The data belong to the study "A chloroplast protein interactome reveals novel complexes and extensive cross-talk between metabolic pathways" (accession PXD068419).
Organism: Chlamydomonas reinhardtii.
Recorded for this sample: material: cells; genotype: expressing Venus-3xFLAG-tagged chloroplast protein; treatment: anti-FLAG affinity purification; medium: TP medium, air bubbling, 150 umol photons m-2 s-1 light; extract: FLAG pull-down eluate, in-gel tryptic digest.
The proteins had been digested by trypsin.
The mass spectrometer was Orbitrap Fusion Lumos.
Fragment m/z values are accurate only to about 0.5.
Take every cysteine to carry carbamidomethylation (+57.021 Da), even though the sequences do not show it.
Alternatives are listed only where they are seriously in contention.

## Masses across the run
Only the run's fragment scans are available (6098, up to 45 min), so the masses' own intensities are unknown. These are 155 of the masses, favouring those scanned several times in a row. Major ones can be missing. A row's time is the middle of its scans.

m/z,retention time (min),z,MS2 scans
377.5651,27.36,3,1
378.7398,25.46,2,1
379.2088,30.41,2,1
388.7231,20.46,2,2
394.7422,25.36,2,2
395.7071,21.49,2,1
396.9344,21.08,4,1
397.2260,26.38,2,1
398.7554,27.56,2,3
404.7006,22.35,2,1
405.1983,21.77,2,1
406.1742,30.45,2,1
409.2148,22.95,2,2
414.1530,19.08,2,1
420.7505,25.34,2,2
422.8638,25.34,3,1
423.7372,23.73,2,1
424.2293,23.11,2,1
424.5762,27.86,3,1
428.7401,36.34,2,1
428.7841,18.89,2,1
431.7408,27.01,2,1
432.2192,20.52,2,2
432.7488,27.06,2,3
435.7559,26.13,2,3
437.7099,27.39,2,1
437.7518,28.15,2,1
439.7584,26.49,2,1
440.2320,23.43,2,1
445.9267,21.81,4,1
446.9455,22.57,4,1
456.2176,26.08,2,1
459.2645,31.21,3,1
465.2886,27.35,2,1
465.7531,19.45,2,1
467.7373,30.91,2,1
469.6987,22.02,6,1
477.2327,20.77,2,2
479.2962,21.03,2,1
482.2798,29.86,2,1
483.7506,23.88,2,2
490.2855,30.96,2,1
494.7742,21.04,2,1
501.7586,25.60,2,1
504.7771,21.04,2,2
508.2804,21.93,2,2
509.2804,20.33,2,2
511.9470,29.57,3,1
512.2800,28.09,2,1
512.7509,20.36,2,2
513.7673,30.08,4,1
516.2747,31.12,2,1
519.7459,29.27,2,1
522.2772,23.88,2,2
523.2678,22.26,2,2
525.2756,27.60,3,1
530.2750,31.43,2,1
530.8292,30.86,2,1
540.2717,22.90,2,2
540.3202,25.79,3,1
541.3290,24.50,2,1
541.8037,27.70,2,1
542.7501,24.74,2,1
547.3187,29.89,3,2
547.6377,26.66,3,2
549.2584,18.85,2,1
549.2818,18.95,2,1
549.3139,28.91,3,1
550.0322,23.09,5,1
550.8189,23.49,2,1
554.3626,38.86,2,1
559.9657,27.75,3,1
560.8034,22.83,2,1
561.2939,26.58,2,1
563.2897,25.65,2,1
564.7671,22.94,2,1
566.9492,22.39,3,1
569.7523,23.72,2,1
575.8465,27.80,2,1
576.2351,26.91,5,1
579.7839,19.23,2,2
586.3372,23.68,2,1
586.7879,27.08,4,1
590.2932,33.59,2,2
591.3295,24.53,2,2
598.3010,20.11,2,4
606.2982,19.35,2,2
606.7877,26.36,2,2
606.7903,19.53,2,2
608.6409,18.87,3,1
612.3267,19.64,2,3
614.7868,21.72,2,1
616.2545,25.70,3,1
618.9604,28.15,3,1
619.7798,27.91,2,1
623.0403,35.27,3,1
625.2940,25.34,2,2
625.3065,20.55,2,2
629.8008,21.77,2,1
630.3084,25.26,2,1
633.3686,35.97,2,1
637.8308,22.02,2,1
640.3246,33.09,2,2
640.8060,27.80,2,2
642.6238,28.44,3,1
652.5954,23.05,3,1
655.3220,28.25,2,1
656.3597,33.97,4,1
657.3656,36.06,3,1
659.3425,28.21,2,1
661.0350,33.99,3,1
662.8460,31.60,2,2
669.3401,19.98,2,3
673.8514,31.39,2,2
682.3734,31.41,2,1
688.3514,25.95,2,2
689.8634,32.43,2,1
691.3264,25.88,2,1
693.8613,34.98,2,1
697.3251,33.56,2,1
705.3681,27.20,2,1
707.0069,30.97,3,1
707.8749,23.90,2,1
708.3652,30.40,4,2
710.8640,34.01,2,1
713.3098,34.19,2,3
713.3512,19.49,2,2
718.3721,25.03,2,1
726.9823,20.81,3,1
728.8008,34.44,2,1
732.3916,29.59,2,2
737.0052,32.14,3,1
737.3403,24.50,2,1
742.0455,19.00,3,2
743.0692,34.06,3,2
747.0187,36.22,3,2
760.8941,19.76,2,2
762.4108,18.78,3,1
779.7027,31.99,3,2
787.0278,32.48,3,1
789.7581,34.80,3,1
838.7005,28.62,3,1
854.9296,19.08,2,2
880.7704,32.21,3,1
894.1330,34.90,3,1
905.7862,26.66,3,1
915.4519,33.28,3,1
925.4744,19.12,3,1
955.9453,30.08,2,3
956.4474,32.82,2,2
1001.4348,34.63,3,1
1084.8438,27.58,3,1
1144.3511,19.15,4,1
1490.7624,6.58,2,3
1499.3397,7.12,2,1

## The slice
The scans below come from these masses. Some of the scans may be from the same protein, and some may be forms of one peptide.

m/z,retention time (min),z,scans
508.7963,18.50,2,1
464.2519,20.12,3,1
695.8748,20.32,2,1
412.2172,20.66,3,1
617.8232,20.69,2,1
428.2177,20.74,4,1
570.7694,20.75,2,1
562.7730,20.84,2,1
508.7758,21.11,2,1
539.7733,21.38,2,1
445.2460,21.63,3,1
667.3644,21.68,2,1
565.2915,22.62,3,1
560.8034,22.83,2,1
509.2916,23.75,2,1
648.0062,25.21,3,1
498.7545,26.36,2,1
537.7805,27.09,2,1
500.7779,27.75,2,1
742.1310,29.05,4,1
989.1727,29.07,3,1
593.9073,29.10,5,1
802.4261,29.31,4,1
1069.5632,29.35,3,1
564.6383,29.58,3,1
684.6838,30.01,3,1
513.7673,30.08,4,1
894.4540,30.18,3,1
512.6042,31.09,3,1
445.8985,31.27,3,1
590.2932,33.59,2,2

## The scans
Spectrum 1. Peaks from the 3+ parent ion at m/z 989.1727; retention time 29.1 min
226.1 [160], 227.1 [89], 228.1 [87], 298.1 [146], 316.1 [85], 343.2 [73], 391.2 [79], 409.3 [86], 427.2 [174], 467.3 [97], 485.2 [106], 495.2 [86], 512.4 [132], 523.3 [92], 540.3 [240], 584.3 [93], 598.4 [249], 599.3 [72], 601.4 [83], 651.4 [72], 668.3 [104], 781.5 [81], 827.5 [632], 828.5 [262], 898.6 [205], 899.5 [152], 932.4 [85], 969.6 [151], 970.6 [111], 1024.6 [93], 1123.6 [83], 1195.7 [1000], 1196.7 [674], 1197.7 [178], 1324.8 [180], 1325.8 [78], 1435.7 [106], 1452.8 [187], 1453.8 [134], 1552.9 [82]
Best match: SGGPQIQIQDVQYVQEPEAAPEAVKQR 99%
Interpreted peaks:
ion	m/z
y11	1195.7
y11 13C	1196.7
y7	827.5
y7 13C	828.5
y11++	598.4
b6	540.3
y8	898.6
y13	1452.8
y12	1324.8
b5	427.2
y8 13C	899.5
y9	969.6
y13 13C	1453.8
y4-H2O or a6	512.4
y9 13C	970.6
y13-NH3	1435.7
y13+++ or y9++	485.2
b7	668.3
y5-NH3	584.3
b10	1024.6
b6-NH3	523.3
b5-H2O	409.3
y5	601.4
b11	1123.6
b8	781.5
b8++	391.2
y12 13C	1325.8
b7-NH3	651.4

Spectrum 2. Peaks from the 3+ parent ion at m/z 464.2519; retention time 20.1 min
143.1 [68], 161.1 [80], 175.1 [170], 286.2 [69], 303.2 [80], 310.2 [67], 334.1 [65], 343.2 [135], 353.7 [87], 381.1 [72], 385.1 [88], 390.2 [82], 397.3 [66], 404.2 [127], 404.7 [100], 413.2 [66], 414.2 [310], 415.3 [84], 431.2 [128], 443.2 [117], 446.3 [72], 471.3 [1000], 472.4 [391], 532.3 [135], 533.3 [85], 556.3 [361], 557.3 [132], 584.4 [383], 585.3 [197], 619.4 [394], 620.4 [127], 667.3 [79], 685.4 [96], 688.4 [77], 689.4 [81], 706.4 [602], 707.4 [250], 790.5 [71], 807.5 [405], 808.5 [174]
Best match: RAADGITSSTQKR 99%
Interpreted peaks:
ion	m/z
b5	471.3
y6	706.4
y7	807.5
y5	619.4
b5 13C	472.4
b6	584.4
b4	414.2
y6 13C	707.4
b6 13C	585.3
y7 13C	808.5
y1	175.1
b7++	343.2
y4	532.3
y3	431.2
y5 13C	620.4
y7++	404.2
a5	443.2
b7	685.4
y6++	353.7
b4 13C	415.3
y6-NH3	689.4
y2	303.2
b7-H2O	667.3
y6-H2O	688.4
y7-NH3	790.5
y2-NH3	286.2
y5++	310.2
b4-NH3	397.3
y3-H2O	413.2
b7-H2O++	334.1

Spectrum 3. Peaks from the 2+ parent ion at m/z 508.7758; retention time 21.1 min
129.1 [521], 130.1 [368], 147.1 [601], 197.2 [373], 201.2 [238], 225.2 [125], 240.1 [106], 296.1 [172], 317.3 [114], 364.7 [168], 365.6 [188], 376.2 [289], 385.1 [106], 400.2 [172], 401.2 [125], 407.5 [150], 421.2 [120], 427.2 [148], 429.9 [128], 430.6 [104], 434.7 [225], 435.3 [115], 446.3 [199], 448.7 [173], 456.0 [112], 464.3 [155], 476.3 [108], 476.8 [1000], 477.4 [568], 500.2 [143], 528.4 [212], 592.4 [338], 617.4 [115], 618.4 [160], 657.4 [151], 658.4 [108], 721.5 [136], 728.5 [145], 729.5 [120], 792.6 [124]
Best match: (-17.03)-QLAEKM(+15.99)GIK 99%
Interpreted peaks:
ion	m/z
y1	147.1
y1-H2O	129.1
a2	197.2
y5	592.4
b3	296.1
y4	464.3
y6	721.5
b2	225.2
y7	792.6
y3	317.3

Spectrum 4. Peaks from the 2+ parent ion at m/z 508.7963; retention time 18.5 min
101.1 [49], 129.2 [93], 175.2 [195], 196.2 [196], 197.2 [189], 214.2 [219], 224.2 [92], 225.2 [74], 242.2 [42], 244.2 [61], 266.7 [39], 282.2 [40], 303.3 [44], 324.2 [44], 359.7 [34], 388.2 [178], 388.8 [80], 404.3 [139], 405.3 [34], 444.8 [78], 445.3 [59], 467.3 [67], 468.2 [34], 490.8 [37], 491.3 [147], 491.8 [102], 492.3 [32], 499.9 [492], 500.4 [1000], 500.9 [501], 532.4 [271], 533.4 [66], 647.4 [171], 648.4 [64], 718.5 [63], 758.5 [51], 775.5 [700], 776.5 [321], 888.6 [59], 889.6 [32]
Best match: QLGADKTKR 99%
Interpreted peaks:
ion	m/z
y7	775.5
prec-H2O++	499.9
y7 13C	776.5
y4	532.4
a2	214.2
y1	175.2
y7++	388.2
y5	647.4
y3	404.3
b2-H2O	224.2
y8++	444.8
b5-H2O	467.3
y4 13C	533.4
y5 13C	648.4
y6	718.5
y8	888.6
y7-NH3	758.5
a1	101.1
y5++	324.2
y2	303.3
b2	242.2
b3-NH3	282.2
y4++	266.7
y6++	359.7
y3 13C	405.3
y8 13C	889.6

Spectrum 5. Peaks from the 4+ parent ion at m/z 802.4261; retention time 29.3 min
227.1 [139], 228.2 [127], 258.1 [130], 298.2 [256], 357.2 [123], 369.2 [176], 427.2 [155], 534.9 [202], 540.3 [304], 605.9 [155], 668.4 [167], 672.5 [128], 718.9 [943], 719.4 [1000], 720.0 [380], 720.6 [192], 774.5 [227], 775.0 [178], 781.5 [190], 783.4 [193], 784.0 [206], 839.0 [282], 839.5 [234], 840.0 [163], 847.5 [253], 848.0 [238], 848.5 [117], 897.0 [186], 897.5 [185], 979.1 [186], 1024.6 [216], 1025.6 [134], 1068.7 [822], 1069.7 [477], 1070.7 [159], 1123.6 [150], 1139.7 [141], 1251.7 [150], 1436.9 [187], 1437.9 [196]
Relative to scan 1, this peptide measures about 241.18 Da heavier. The peaks in common include that scan's b5, b6, b7, b8, b10 and b11. Shifted by that mass, divided by the ion's charge: scan 1's y7 to 1068.7 (y9 here), y8 to 1139.7 (y10 here), y11 to 1436.9 (y13 here), y11++ to 718.9 (y13++ here).
Best match: SGGPQIQIQDVQYVQEPEAAPEAVKQRLK 99%
Interpreted peaks:
ion	m/z
y13++	718.9
y9	1068.7
y9 13C	1069.7
b6	540.3
y15++ or y22+++	847.5
y14-H2O++	774.5
b10	1024.6
y9++	534.9
y13 13C	1437.9
y14++	783.4
b8	781.5
y13	1436.9
y16++	897.0
b7	668.4
b5	427.2
y11++	605.9
b11	1123.6
b12	1251.7
y10	1139.7
b10 13C	1025.6
y5	672.5

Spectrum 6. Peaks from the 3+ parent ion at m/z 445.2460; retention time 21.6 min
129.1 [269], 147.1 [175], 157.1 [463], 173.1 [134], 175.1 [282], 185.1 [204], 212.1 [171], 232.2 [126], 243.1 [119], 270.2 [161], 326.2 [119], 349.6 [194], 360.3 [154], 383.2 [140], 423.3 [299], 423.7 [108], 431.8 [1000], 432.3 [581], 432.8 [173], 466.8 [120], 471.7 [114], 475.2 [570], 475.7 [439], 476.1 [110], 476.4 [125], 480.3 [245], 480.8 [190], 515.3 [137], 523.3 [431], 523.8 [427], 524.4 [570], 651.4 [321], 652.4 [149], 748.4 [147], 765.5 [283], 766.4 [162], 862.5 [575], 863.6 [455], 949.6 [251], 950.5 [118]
Best match: SSLPSPNKYKGR 99%
Interpreted peaks:
ion	m/z
y7++	431.8
y7	862.5
y8++	475.2
y1-H2O or b2-H2O	157.1
y4	523.3
y9++	523.8
y5	651.4
y6	765.5
b2 or y1	175.1
y8	949.6
y9+++	349.6
a2	147.1
y6 13C	766.4
b3-H2O	270.2
y3	360.3
y5 13C	652.4
y6-NH3	748.4
y6++	383.2
y2	232.2
y5++	326.2
y8 13C	950.5

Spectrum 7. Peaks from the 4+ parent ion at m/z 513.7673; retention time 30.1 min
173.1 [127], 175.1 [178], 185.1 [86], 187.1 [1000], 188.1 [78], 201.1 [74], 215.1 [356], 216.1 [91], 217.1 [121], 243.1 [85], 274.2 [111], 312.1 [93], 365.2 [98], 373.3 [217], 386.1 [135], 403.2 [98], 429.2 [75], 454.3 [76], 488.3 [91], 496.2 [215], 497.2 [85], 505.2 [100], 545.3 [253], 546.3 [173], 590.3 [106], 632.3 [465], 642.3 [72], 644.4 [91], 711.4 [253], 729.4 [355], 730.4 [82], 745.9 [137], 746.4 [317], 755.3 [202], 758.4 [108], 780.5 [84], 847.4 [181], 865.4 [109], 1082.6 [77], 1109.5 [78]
Best match: TLESIYDRTPFPSGDVVR 99%
Interpreted peaks:
ion	m/z
a2	187.1
y6	632.3
b2	215.1
y7	729.4
y5	545.3
y3	373.3
y13++	755.3
y1	175.1
y2	274.2
a4	403.2
y7++	365.2
y4	488.3
y7 13C	730.4

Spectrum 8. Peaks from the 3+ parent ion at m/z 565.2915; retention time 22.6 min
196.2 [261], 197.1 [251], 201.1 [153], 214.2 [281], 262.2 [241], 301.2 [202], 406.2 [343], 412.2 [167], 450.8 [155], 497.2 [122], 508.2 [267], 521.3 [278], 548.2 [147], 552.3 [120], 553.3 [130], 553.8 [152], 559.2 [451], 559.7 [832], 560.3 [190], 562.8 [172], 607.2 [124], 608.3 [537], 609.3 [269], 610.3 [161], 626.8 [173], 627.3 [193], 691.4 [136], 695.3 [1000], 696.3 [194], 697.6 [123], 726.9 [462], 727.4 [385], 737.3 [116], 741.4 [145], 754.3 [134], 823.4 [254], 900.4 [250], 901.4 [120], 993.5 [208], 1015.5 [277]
Best match: QLAEKMGIKSSDSSGR 99%
Interpreted peaks:
ion	m/z
y7	695.3
y6	608.3
y14++	726.9
prec-H2O+++	559.2
y4	406.2
a2 or y2-H2O	214.2
y5	521.3
y6 13C	609.3
y8	823.4
y10	993.5
y3-H2O	301.2
y7 13C	696.3
y12++	626.8
y11++	562.8
y8++	412.2
y11-H2O++	553.8
b7-NH3	741.4
y13++	691.4
b5-NH3	553.3
y10++	497.2
b5-H2O	552.3

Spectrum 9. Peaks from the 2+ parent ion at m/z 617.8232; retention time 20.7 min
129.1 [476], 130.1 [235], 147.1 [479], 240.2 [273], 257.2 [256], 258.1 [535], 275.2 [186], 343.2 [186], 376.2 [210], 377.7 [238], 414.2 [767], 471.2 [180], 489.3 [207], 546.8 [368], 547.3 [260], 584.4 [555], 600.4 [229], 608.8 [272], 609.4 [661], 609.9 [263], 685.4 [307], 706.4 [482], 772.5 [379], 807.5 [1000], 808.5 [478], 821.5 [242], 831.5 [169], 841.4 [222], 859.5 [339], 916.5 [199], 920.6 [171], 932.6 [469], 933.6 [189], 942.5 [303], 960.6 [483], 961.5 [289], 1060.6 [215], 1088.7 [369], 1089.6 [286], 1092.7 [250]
Relative to scan 2, the neutral mass is about 156.10 Da lighter. Shared peaks include that scan's b4, b5, b6, b7 and b7++. Moved by the same mass: that scan's y2 to 147.1 (y1 here), y3 to 275.2 (y2 here), y4 to 376.2 (y3 here).
Best match: RAADGITSSTQK 99%
Interpreted peaks:
ion	m/z
b4	414.2
b6	584.4
b10	960.6
y1	147.1
a1	129.1
b8	772.5
b11	1088.7
b9	859.5
b7	685.4
b10-H2O	942.5
b10 13C	961.5
b11 13C	1089.6
prec-H2O++	608.8
y2-H2O	257.2
y8	821.5
b9-H2O	841.4
y11-H2O or a11	1060.6
y3	376.2
y2	275.2
b7++	343.2
b5	471.2
a9	831.5

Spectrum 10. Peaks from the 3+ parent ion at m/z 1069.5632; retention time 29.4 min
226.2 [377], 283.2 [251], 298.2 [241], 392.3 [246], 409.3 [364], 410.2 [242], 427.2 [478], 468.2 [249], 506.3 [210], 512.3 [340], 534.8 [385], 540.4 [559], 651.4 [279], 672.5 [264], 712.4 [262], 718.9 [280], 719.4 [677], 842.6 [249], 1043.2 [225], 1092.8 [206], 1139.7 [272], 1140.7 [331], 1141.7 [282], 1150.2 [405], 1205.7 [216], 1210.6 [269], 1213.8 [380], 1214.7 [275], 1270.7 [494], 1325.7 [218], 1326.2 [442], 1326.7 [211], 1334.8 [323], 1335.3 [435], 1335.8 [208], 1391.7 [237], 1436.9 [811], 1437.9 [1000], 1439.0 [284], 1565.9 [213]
Same neutral mass as scan 5, at another charge and at about the same time. Recurring here: scan 5's b5, b6, y5, y9++, y10, y13 and y13++.
Best match: SGGPQIQIQDVQYVQEPEAAPEAVKQRLK 90%
Interpreted peaks:
ion	m/z
y13	1436.9
b6	540.4
b5	427.2
y9++	534.8
y21++	1213.8
b5-H2O	409.3
y13++	718.9
b7-NH3	651.4
y10	1139.7
y11	1210.6
y5	672.5
y7	842.6
y23-NH3++ or y23-H2O++	1325.7
y14	1565.9

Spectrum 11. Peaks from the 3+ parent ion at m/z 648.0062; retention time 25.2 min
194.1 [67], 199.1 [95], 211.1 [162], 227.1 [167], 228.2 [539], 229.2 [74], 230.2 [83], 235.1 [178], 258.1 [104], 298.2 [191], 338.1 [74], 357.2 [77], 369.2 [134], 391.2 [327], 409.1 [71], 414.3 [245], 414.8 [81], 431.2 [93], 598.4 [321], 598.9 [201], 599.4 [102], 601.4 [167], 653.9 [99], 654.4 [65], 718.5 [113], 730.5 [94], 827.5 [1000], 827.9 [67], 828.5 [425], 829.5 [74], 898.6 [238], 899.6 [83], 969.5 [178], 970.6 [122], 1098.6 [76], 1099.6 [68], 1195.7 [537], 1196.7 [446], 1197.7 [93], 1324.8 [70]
Against scan 1, the neutral mass is about 1023.50 Da lighter. Recurring here: that scan's y5, y7, y8, y9, y11, y11++ and y12.
Best match: VQYVQEPEAAPEAVKQR 99%
Interpreted peaks:
ion	m/z
y7	827.5
b2	228.2
y11	1195.7
y11 13C	1196.7
b3	391.2
y11++	598.4
y3-NH3 or y7++	414.3
y8	898.6
y9	969.5
y5	601.4
b2-NH3	211.1
y9 13C	970.6
y12-H2O++	653.9
y6	730.5
y3	431.2
y8 13C	899.6
y10	1098.6
y12	1324.8

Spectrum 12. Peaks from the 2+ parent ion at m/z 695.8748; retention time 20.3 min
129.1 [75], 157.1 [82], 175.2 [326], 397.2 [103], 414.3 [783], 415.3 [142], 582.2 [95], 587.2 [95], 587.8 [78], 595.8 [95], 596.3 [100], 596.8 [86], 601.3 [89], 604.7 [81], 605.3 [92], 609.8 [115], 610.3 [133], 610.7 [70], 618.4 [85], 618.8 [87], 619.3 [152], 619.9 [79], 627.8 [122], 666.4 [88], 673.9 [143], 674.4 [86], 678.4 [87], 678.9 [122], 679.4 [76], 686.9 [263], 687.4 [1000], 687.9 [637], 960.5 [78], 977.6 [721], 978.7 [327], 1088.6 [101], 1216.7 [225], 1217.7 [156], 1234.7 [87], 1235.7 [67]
The same neutral mass as scan 2, at another charge and at about the same time. Shared peaks include scan 2's b4, y1 and y5.
Best match: RAADGITSSTQKR 99%
Interpreted peaks:
ion	m/z
b4	414.3
y9	977.6
y9 13C	978.7
y1	175.2
prec-H2O++	686.9
b12	1216.7
y5	619.3
b4 13C	415.3
b4-NH3	397.2
b11	1088.6
y11++	582.2
y5-H2O	601.3
y12	1234.7
y1-H2O	157.1
a1	129.1
y12 13C	1235.7

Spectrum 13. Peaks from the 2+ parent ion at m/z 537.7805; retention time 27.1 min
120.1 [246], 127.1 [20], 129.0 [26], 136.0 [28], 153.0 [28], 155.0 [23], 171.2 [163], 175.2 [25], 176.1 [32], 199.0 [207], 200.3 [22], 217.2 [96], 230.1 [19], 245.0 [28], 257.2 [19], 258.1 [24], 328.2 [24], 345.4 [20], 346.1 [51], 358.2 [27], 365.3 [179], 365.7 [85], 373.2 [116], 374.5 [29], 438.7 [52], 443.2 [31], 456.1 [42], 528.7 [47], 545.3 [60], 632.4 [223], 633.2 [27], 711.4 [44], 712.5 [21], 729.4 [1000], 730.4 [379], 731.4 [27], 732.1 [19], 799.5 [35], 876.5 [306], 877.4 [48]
Relative to scan 7, the neutral mass is about 977.49 Da lighter. Shared peaks include that scan's y1, y3, y5, y6, y7 and y7++.
Best match: TPFPSGDVVR 99%
Interpreted peaks:
ion	m/z
y7	729.4
y7 13C	730.4
y8	876.5
Imm-F	120.1
y6	632.4
b2	199.0
y7++	365.3
a2	171.2
y3	373.2
y5	545.3
y8++	438.7
b3	346.1
y8 13C	877.4
prec-H2O++	528.7
y7-H2O	711.4
b4	443.2
y1	175.2
b3-H2O	328.2
y7-H2O 13C	712.5
y2-NH3	257.2

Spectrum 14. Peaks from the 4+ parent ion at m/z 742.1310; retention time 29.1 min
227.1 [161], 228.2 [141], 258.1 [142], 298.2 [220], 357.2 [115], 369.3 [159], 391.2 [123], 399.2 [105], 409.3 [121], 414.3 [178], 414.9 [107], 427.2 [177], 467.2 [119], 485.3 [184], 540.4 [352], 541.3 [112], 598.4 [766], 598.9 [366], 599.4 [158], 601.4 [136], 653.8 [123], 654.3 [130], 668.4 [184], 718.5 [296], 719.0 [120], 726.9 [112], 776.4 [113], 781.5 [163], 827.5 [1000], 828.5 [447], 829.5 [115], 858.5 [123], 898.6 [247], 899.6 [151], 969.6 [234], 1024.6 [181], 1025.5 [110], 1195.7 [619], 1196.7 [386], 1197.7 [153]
The same neutral mass as scan 1, at another charge and at about the same time. The peaks in common include that scan's b8++, b10, y5, y7, y8, y9, y11 and y11++.
Best match: SGGPQIQIQDVQYVQEPEAAPEAVKQR 90%
Interpreted peaks:
ion	m/z
y7	827.5
y11++	598.4
y11	1195.7
y7 13C	828.5
y11 13C	1196.7
b6	540.4
y8	898.6
y9	969.6
b7	668.4
y9++ or y13+++	485.3
b10	1024.6
y3-NH3 or y7++	414.3
b5	427.2
b8	781.5
y8 13C	899.6
y5	601.4
b8++	391.2
b5-H2O	409.3
y14++	776.4
b6 13C	541.3
y13++	726.9
b10 13C	1025.5
a5	399.2

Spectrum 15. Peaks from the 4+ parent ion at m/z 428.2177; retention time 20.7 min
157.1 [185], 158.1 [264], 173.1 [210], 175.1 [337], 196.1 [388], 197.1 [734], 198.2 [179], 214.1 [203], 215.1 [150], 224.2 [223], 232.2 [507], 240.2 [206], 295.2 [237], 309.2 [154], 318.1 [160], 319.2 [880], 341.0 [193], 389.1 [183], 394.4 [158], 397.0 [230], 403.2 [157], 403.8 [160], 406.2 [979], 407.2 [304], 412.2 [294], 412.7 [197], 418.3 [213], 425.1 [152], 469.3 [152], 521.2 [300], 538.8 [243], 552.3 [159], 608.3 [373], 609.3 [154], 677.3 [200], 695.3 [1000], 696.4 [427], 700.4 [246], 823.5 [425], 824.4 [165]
Compared with scan 8, this peptide measures about 15.99 Da heavier. The peaks in common include that scan's y4, y5, y6, y7, y8 and y8++.
Best match: QLAEKM(+15.99)GIKSSDSSGR 99%
Interpreted peaks:
ion	m/z
y7	695.3
y4	406.2
y3	319.2
y2	232.2
y8	823.5
y6	608.3
y1	175.1
y4 13C	407.2
y5	521.2
y8++	412.2
y1-NH3	158.1
b6-NH3	700.4
b3-H2O	295.2
b2-H2O	224.2
a2 or y2-H2O	214.1
y7-H2O	677.3
y1-H2O or b3++	157.1
y8 13C	824.4
y8-H2O++	403.2
y6 13C	609.3

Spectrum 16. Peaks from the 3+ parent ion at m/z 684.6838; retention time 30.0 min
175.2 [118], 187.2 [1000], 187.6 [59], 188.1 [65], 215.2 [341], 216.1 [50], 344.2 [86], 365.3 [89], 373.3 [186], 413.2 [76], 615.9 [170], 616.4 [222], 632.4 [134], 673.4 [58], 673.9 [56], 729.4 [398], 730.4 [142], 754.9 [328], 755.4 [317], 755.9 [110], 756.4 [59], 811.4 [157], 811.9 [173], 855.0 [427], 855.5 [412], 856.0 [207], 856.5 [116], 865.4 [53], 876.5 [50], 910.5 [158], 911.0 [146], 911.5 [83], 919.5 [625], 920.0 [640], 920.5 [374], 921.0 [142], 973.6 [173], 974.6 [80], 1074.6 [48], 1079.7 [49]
Same neutral mass as scan 7, at another charge and at about the same time. The peaks in common include that scan's b2, y1, y3, y6, y7 and y7++.
Best match: TLESIYDRTPFPSGDVVR 99%
Interpreted peaks:
ion	m/z
a2	187.2
y16++	919.5
y15++	855.0
y7	729.4
b2	215.2
y3	373.3
y9	973.6
y11++	615.9
y16-H2O++	910.5
y14++	811.4
y7 13C	730.4
y6	632.4
y1	175.2
y7++	365.3
b3	344.2
y9 13C	974.6
b4-H2O	413.2
y12++	673.4
y8	876.5
b9	1079.7
y10	1074.6

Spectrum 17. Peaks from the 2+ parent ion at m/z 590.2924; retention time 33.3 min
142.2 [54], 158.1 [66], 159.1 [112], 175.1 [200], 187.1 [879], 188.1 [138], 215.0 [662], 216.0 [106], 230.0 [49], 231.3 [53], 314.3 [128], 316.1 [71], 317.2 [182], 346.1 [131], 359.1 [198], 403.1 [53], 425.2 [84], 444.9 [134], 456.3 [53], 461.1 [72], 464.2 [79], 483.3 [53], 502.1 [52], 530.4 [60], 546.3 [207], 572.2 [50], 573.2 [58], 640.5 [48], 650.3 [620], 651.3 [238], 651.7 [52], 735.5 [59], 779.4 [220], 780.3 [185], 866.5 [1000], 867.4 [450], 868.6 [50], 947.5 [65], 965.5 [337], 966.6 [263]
Best match: DVVSEWFAAR 99%
Interpreted peaks:
ion	m/z
y7	866.5
a2	187.1
b2	215.0
y5	650.3
y7 13C	867.4
y8	965.5
y8 13C	966.6
y5 13C	651.3
y6	779.4
y1	175.1
y3	317.2
b3	314.3
Imm-W	159.1
y4	464.2
y1-NH3	158.1
y8-H2O	947.5
b5	530.4
y8++	483.3

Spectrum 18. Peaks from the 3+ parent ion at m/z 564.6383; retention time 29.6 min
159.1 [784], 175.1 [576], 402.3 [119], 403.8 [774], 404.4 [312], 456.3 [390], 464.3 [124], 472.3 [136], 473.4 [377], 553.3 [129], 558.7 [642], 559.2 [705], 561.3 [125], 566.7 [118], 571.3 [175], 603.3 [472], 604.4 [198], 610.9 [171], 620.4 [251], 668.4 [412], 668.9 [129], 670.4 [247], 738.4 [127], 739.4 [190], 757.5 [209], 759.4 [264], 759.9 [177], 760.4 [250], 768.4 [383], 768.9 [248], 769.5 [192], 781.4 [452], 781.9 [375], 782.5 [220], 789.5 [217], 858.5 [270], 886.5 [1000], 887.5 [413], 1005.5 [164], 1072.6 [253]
Best match: LSRDVVSEWFAARR 99%
Interpreted peaks:
ion	m/z
b8	886.5
Imm-W	159.1
y6++	403.8
prec-H2O+++	558.7
y1	175.1
y5-NH3	603.3
b8 13C	887.5
y11++	668.4
y4-NH3	456.3
y4	473.4
b13++	759.4
b9	1072.6
y5	620.4
b6	670.4
y6-NH3	789.5
b7	757.5
y5-NH3 13C	604.4
b7-H2O	739.4
b5	571.3
y8-NH3	1005.5
b4	472.3
y9++	561.3
y3	402.3

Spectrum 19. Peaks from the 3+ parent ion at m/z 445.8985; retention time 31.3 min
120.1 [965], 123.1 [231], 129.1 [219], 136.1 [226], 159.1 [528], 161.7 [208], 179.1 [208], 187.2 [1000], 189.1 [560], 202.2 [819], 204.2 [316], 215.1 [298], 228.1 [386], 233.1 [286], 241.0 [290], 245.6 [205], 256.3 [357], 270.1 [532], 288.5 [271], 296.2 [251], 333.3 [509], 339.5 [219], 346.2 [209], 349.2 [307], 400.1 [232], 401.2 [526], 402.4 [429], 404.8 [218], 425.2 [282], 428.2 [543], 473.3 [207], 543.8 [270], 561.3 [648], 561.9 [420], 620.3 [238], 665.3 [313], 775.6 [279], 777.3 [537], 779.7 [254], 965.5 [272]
Against scan 17, the neutral mass is about 156.10 Da heavier. Recurring here: scan 17's b2. Shifted by that mass, divided by the ion's charge: that scan's y3 to 473.3 (y4 here), y4 to 620.3 (y5 here), y8++ to 561.3 (y9++ here).
Best match: DVVSEWFAARR 95%
Interpreted peaks:
ion	m/z
a2	187.2
Imm-F	120.1
y9++	561.3
Imm-W	159.1
b4	401.2
b2	215.1
b3-H2O	296.2
y5	620.3
y4	473.3

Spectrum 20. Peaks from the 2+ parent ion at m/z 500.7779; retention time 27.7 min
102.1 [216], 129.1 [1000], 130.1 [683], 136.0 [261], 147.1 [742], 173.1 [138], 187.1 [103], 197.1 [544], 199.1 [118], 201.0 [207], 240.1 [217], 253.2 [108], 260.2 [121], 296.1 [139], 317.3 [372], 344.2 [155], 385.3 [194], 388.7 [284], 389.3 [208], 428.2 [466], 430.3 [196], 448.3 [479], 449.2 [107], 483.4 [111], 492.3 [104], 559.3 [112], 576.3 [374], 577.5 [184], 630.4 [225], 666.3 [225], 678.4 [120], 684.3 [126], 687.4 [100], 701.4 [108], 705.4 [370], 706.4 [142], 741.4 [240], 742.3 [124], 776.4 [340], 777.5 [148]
Relative to scan 3, the neutral mass is about 16.00 Da lighter. Shared peaks include that scan's b3, y1 and y3. Shifted by that mass: that scan's y4 to 448.3, y5 to 576.3, y6 to 705.4, y7 to 776.4.
Best match: (-17.03)-QLAEKMGIK 99%
Interpreted peaks:
ion	m/z
y1-H2O	129.1
y1	147.1
a2	197.1
y4	448.3
y5	576.3
y3	317.3
y6	705.4
y7	776.4
y7++	388.7
b7	741.4
b6-H2O	666.3
y4-H2O	430.3
y5 13C	577.5
y7 13C	777.5
y6 13C	706.4
b3	296.1
b6	684.3
b7 13C	742.3
y2	260.2
y5-NH3	559.3
y4 13C	449.2
y6-H2O	687.4

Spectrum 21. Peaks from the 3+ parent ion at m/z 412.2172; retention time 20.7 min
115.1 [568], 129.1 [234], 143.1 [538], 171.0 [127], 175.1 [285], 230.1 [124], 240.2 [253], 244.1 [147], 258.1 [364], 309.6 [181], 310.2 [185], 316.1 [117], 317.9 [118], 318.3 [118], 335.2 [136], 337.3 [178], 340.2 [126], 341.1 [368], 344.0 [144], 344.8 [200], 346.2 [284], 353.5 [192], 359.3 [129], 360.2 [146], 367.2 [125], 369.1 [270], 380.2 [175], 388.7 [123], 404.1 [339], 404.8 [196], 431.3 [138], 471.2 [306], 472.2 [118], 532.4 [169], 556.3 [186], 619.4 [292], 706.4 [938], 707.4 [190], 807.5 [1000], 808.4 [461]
Relative to scan 2, the neutral mass is about 156.10 Da lighter. The peaks in common include scan 2's y1, y3, y4, y5, y5++, y6, y7 and y7++. Moved by the same mass: that scan's b4 to 258.1 (b3 here).
Best match: AADGITSSTQKR 99%
Interpreted peaks:
ion	m/z
y7	807.5
y6	706.4
a2	115.1
b2	143.1
y7 13C	808.4
b3	258.1
y7++	404.1
y5	619.4
y1	175.1
b3-H2O	240.2
y6 13C	707.4
y5++	310.2
y4	532.4
y3	431.3
a3	230.1
y11+++	388.7

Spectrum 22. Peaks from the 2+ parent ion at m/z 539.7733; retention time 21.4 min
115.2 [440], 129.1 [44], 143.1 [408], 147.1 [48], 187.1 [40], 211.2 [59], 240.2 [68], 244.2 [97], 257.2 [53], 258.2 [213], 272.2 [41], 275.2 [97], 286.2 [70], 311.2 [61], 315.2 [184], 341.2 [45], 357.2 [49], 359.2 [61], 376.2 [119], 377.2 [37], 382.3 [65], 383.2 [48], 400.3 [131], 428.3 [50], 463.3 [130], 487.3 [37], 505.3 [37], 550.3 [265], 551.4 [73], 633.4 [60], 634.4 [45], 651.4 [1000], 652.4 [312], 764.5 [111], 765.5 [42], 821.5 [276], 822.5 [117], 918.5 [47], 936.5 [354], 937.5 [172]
Against scan 21, the neutral mass is about 156.10 Da lighter. Recurring here: scan 21's b2 and b3. Shifted by that mass: that scan's y3 to 275.2 (y2 here), y4 to 376.2 (y3 here), y5 to 463.3 (y4 here), y6 to 550.3 (y5 here), y7 to 651.4 (y6 here).
Best match: AADGITSSTQK 99%
Interpreted peaks:
ion	m/z
y6	651.4
a2	115.2
b2	143.1
y9	936.5
y6 13C	652.4
y8	821.5
y5	550.3
b3	258.2
b4	315.2
y9 13C	937.5
a5	400.3
y4	463.3
y3	376.2
y8 13C	822.5
y7	764.5
y2	275.2
y5 13C	551.4
b3-H2O	240.2
y3-NH3	359.2
y6-H2O	633.4
y2-H2O	257.2
b5	428.3
y1	147.1
y9-H2O	918.5
y1-H2O	129.1
y7 13C	765.5
y3 13C	377.2

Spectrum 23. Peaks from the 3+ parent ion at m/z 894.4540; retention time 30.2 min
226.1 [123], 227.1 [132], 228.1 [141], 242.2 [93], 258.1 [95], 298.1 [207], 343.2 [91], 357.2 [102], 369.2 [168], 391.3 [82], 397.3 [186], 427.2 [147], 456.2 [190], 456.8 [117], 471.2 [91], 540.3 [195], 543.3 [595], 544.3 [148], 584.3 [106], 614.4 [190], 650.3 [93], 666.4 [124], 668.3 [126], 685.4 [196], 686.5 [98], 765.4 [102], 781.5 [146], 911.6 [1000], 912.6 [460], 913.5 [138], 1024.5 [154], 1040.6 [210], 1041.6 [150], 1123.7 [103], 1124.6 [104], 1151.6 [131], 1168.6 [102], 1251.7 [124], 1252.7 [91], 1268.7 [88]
Compared with scan 14, the neutral mass is about 284.15 Da lighter. Recurring here: that scan's b5, b6, b7, b8 and b10. Shifted by that mass, divided by the ion's charge: that scan's y7 to 543.3 (y5 here), y8 to 614.4 (y6 here), y9 to 685.4 (y7 here), y11 to 911.6 (y9 here), y11++ to 456.2 (y9++ here).
Best match: SGGPQIQIQDVQYVQEPEAAPEAVK 99%
Interpreted peaks:
ion	m/z
y9	911.6
y5	543.3
y9 13C	912.6
y10	1040.6
y7	685.4
b6	540.3
y9++	456.2
y6	614.4
b10	1024.5
y10 13C	1041.6
y5 13C	544.3
b5	427.2
b8	781.5
y2-H2O	228.1
y11-NH3	1151.6
b7	668.3
b12	1251.7
b11	1123.7
y11	1168.6
y7 13C	686.5
b7-H2O	650.3
b12 13C	1252.7
y7++	343.2

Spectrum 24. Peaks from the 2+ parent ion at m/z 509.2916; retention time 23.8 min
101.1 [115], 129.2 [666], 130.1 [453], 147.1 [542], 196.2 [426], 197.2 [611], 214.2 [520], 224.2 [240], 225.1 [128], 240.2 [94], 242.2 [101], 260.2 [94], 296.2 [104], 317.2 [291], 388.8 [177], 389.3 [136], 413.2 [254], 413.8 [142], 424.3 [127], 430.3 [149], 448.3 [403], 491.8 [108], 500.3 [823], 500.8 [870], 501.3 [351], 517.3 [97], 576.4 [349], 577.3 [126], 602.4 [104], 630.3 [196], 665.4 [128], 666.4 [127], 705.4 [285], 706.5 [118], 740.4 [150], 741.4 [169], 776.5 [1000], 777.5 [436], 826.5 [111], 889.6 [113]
Relative to scan 20, this peptide measures about 17.03 Da heavier. The peaks in common include that scan's y1, y2, y3, y4, y5, y6, y7 and y7++.
Best match: QLAEKMGIK 99%
Interpreted peaks:
ion	m/z
y7	776.5
prec-H2O++	500.3
y1-H2O	129.2
y1	147.1
a2	214.2
y7 13C	777.5
y4	448.3
y5	576.4
y3	317.2
y6	705.4
b2-H2O	224.2
y7++	388.8
b7-NH3	741.4
b7-H2O	740.4
y4-H2O	430.3
b4-H2O	424.3
y5 13C	577.3
y6 13C	706.5
a1	101.1
y8	889.6
b3-NH3	296.2
b2	242.2
y2	260.2

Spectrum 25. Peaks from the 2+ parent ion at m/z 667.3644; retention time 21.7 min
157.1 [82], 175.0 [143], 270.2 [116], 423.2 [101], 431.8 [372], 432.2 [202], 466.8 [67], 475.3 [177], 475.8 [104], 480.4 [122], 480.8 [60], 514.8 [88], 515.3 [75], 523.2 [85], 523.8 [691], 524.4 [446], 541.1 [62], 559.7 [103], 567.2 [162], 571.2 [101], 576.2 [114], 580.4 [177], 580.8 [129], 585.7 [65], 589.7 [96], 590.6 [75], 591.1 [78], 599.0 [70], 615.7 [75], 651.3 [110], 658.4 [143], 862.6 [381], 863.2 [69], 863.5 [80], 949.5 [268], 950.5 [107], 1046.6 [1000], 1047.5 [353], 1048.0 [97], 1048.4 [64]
The same neutral mass as scan 6, at another charge and at about the same time. Recurring here: that scan's y4, y5, y7, y7++, y8, y8++ and y9++.
Best match: SSLPSPNKYKGR 99%
Interpreted peaks:
ion	m/z
y9	1046.6
y9++	523.8
y7	862.6
y7++	431.8
y9 13C	1047.5
y8	949.5
y10++ or b11++	580.4
y8++	475.3
b2 or y1	175.0
prec-H2O++	658.4
b3-H2O	270.2
y5	651.3
y8 13C	950.5
y9-H2O++	514.8
y4	523.2
b2-H2O or y1-H2O	157.1
a6	541.1

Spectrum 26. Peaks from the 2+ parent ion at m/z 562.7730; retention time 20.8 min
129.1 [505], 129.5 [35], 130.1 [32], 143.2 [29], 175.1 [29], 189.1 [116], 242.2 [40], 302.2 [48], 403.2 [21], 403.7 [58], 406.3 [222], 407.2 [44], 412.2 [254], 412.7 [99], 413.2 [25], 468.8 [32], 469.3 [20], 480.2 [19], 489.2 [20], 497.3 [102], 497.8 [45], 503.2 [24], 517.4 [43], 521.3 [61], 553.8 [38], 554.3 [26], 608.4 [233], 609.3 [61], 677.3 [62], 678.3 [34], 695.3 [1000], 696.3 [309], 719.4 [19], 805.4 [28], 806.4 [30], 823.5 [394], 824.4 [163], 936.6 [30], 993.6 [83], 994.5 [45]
Compared with scan 8, this peptide measures about 569.32 Da lighter. The peaks in common include that scan's y4, y5, y6, y7, y8, y8++, y10 and y10++.
Best match: MGIKSSDSSGR 99%
Interpreted peaks:
ion	m/z
y7	695.3
y8	823.5
y7 13C	696.3
y6	608.4
y4	406.3
y8 13C	824.4
b2	189.1
y10++	497.3
y8++	412.7
y10	993.6
y7-H2O	677.3
y6 13C	609.3
y5	521.3
y10 13C	994.5
y4 13C	407.2
b5	517.4
prec-H2O++	553.8
y9++	468.8
y9	936.6
y1	175.1
y8-H2O	805.4
y5-H2O	503.2
b7	719.4

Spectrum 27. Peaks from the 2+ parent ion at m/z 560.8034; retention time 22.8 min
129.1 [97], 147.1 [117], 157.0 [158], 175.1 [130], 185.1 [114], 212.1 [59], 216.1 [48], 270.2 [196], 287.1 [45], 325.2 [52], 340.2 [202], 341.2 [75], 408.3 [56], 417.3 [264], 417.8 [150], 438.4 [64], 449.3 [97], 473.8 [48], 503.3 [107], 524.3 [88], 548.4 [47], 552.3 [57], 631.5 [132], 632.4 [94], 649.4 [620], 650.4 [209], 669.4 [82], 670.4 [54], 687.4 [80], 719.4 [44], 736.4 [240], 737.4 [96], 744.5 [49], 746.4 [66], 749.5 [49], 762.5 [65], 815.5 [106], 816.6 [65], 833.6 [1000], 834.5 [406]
Compared with scan 25, this peptide measures about 213.12 Da lighter. Shifted by that mass, divided by the ion's charge: scan 25's y5 to 438.4 (y3 here), y7 to 649.4 (y5 here), y7++ to 325.2 (y5++ here), y8 to 736.4 (y6 here), y9 to 833.6 (y7 here).
Best match: SSLPSPNKYK 99%
Interpreted peaks:
ion	m/z
y7	833.6
y5	649.4
y7 13C	834.5
y7++	417.3
y6	736.4
y5 13C	650.4
b3-H2O	270.2
b2-H2O	157.0
b2	175.1
a2 or y1	147.1
y7-H2O	815.5
y1-H2O	129.1
y6 13C	737.4
y7-H2O 13C	816.6
y3	438.4
y7-H2O++	408.3
y5++	325.2
y8++	473.8
y6-NH3	719.4

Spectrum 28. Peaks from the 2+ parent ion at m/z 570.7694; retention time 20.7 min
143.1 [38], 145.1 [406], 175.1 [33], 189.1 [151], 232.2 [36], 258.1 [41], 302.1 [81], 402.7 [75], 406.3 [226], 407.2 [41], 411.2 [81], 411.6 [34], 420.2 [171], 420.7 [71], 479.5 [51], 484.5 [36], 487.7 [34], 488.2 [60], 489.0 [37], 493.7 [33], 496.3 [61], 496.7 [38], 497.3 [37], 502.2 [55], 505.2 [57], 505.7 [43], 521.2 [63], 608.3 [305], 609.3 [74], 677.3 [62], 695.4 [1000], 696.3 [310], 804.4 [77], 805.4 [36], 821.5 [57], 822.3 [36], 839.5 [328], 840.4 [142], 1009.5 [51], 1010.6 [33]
Compared with scan 26, the neutral mass is about 15.99 Da heavier. Shared peaks include scan 26's y1, y4, y5, y6 and y7.
Best match: M(+15.99)GIKSSDSSGR 99%
Interpreted peaks:
ion	m/z
y7	695.4
y7 13C	696.3
y6	608.3
y4	406.3
y3-NH3	302.1
b8-H2O	804.4
y6 13C	609.3
y5	521.2
y7-H2O	677.3
y4 13C	407.2
y2	232.2
y1	175.1

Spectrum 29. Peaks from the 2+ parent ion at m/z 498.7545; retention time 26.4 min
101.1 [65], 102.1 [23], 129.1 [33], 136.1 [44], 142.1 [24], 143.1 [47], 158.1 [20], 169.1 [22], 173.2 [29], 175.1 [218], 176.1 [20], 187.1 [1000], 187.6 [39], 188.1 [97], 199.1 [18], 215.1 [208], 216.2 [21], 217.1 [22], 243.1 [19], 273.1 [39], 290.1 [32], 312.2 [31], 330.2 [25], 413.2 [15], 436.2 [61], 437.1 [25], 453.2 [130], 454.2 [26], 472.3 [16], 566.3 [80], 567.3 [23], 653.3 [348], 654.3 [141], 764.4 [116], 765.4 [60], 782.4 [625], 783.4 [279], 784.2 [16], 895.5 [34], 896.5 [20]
Best match: TLESIYDR 99%
Interpreted peaks:
ion	m/z
a2	187.1
y6	782.4
y5	653.3
y6 13C	783.4
y1	175.1
b2	215.1
y5 13C	654.3
y3	453.2
y6-H2O	764.4
y4	566.3
y3-NH3	436.2
Imm-Y	136.1
y2-NH3	273.1
y7	895.5
y2	290.1
y3 13C	454.2
y3-NH3 13C	437.1
y4 13C	567.3
y1-NH3	158.1
y7 13C	896.5
b4-H2O	413.2

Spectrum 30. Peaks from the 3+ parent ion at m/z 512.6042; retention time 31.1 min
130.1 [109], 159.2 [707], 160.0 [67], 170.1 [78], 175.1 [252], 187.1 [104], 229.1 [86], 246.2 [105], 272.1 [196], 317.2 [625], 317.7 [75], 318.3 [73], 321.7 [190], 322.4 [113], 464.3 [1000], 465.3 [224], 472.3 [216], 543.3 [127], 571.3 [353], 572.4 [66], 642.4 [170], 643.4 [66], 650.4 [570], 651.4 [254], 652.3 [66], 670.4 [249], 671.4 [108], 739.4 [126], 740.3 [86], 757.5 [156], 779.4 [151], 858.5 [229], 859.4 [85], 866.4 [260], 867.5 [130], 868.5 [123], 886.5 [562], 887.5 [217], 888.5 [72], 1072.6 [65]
Against scan 18, the neutral mass is about 156.10 Da lighter. Recurring here: scan 18's b4, b5, b6, b7, b8, b9 and y1. Moved by the same mass: scan 18's y3 to 246.2 (y2 here), y4 to 317.2 (y3 here), y5 to 464.3 (y4 here).
Best match: LSRDVVSEWFAAR 99%
Interpreted peaks:
ion	m/z
y4	464.3
Imm-W	159.2
y3	317.2
y5	650.4
b8	886.5
b5	571.3
y7	866.4
y5 13C	651.4
y1	175.1
b6	670.4
y4 13C	465.3
b8 13C	887.5
b4	472.3
b7	757.5
y6	779.4
y7 13C	867.5
a5	543.3
b7-H2O	739.4
b6 13C	671.4
y2	246.2
y2-NH3	229.1
b3-H2O++	170.1
b5 13C	572.4
b9	1072.6

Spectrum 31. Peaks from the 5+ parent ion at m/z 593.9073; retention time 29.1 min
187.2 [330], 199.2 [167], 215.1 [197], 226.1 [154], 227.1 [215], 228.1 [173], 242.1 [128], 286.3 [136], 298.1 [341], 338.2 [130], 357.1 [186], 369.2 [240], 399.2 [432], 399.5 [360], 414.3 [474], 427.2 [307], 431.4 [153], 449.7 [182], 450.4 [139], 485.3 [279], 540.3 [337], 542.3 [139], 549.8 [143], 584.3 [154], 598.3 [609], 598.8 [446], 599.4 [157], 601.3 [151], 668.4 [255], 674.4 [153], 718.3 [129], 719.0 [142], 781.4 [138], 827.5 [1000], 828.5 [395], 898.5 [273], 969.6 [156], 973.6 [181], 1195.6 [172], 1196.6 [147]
The same neutral mass as scan 1, at another charge and at about the same time. Shared peaks include scan 1's b7, b8, y5, y7, y8, y9, y11 and y11++.
Best match: SGGPQIQIQDVQYVQEPEAAPEAVKQR 90%
Interpreted peaks:
ion	m/z
y7	827.5
y11++	598.3
a5	399.2
y7 13C	828.5
b6	540.3
b5	427.2
y9++ or y13+++	485.3
y8	898.5
b7	668.4
y8++	449.7
y11	1195.6
y9	969.6
y5-NH3	584.3
y3	431.4
y5	601.3
y11 13C	1196.6
y10++	549.8
b8	781.4
y2-NH3	286.3

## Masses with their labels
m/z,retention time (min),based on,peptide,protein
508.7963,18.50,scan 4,QLGADKTKR,OCP3
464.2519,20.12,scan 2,RAADGITSSTQKR,OCP3
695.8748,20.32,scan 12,RAADGITSSTQKR,OCP3
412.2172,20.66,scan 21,AADGITSSTQKR,OCP3
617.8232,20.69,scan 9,RAADGITSSTQK,OCP3
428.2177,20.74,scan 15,QLAEKM(+15.99)GIKSSDSSGR,OCP3
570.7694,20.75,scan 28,M(+15.99)GIKSSDSSGR,OCP3
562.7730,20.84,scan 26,MGIKSSDSSGR,OCP3
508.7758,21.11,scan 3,(-17.03)-QLAEKM(+15.99)GIK,OCP3
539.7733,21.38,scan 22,AADGITSSTQK,OCP3
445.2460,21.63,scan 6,SSLPSPNKYKGR,OCP3
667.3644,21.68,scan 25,SSLPSPNKYKGR,OCP3
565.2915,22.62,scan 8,QLAEKMGIKSSDSSGR,OCP3
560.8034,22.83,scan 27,SSLPSPNKYK,OCP3
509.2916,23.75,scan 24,QLAEKMGIK,OCP3
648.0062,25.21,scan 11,VQYVQEPEAAPEAVKQR,OCP3
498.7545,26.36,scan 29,TLESIYDR,OCP3
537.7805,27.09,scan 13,TPFPSGDVVR,OCP3
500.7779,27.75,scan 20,(-17.03)-QLAEKMGIK,OCP3
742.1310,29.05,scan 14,SGGPQIQIQDVQYVQEPEAAPEAVKQR,OCP3
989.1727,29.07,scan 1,SGGPQIQIQDVQYVQEPEAAPEAVKQR,OCP3
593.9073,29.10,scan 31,SGGPQIQIQDVQYVQEPEAAPEAVKQR,OCP3
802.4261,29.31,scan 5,SGGPQIQIQDVQYVQEPEAAPEAVKQRLK,OCP3
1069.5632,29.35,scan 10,SGGPQIQIQDVQYVQEPEAAPEAVKQRLK,OCP3
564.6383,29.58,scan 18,LSRDVVSEWFAARR,OCP3
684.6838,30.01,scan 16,TLESIYDRTPFPSGDVVR,OCP3
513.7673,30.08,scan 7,TLESIYDRTPFPSGDVVR,OCP3
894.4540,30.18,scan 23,SGGPQIQIQDVQYVQEPEAAPEAVK,OCP3
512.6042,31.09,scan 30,LSRDVVSEWFAAR,OCP3
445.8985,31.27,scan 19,DVVSEWFAARR,OCP3
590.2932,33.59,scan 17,DVVSEWFAAR,OCP3

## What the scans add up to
- Scans 1, 2, 3, 4, 5, 6, 7, 8, 9, 10, 11, 12, 13, 14, 15, 16, 17, 18, 19, 20, 21, 22, 23, 24, 25, 26, 27, 28, 29, 30 and 31: 21 peptides of Ocp3 (OCP3, B0F9V8). These scans cover residues 267-275, 283-300, 308-333 and 409-465 of its 512 residues.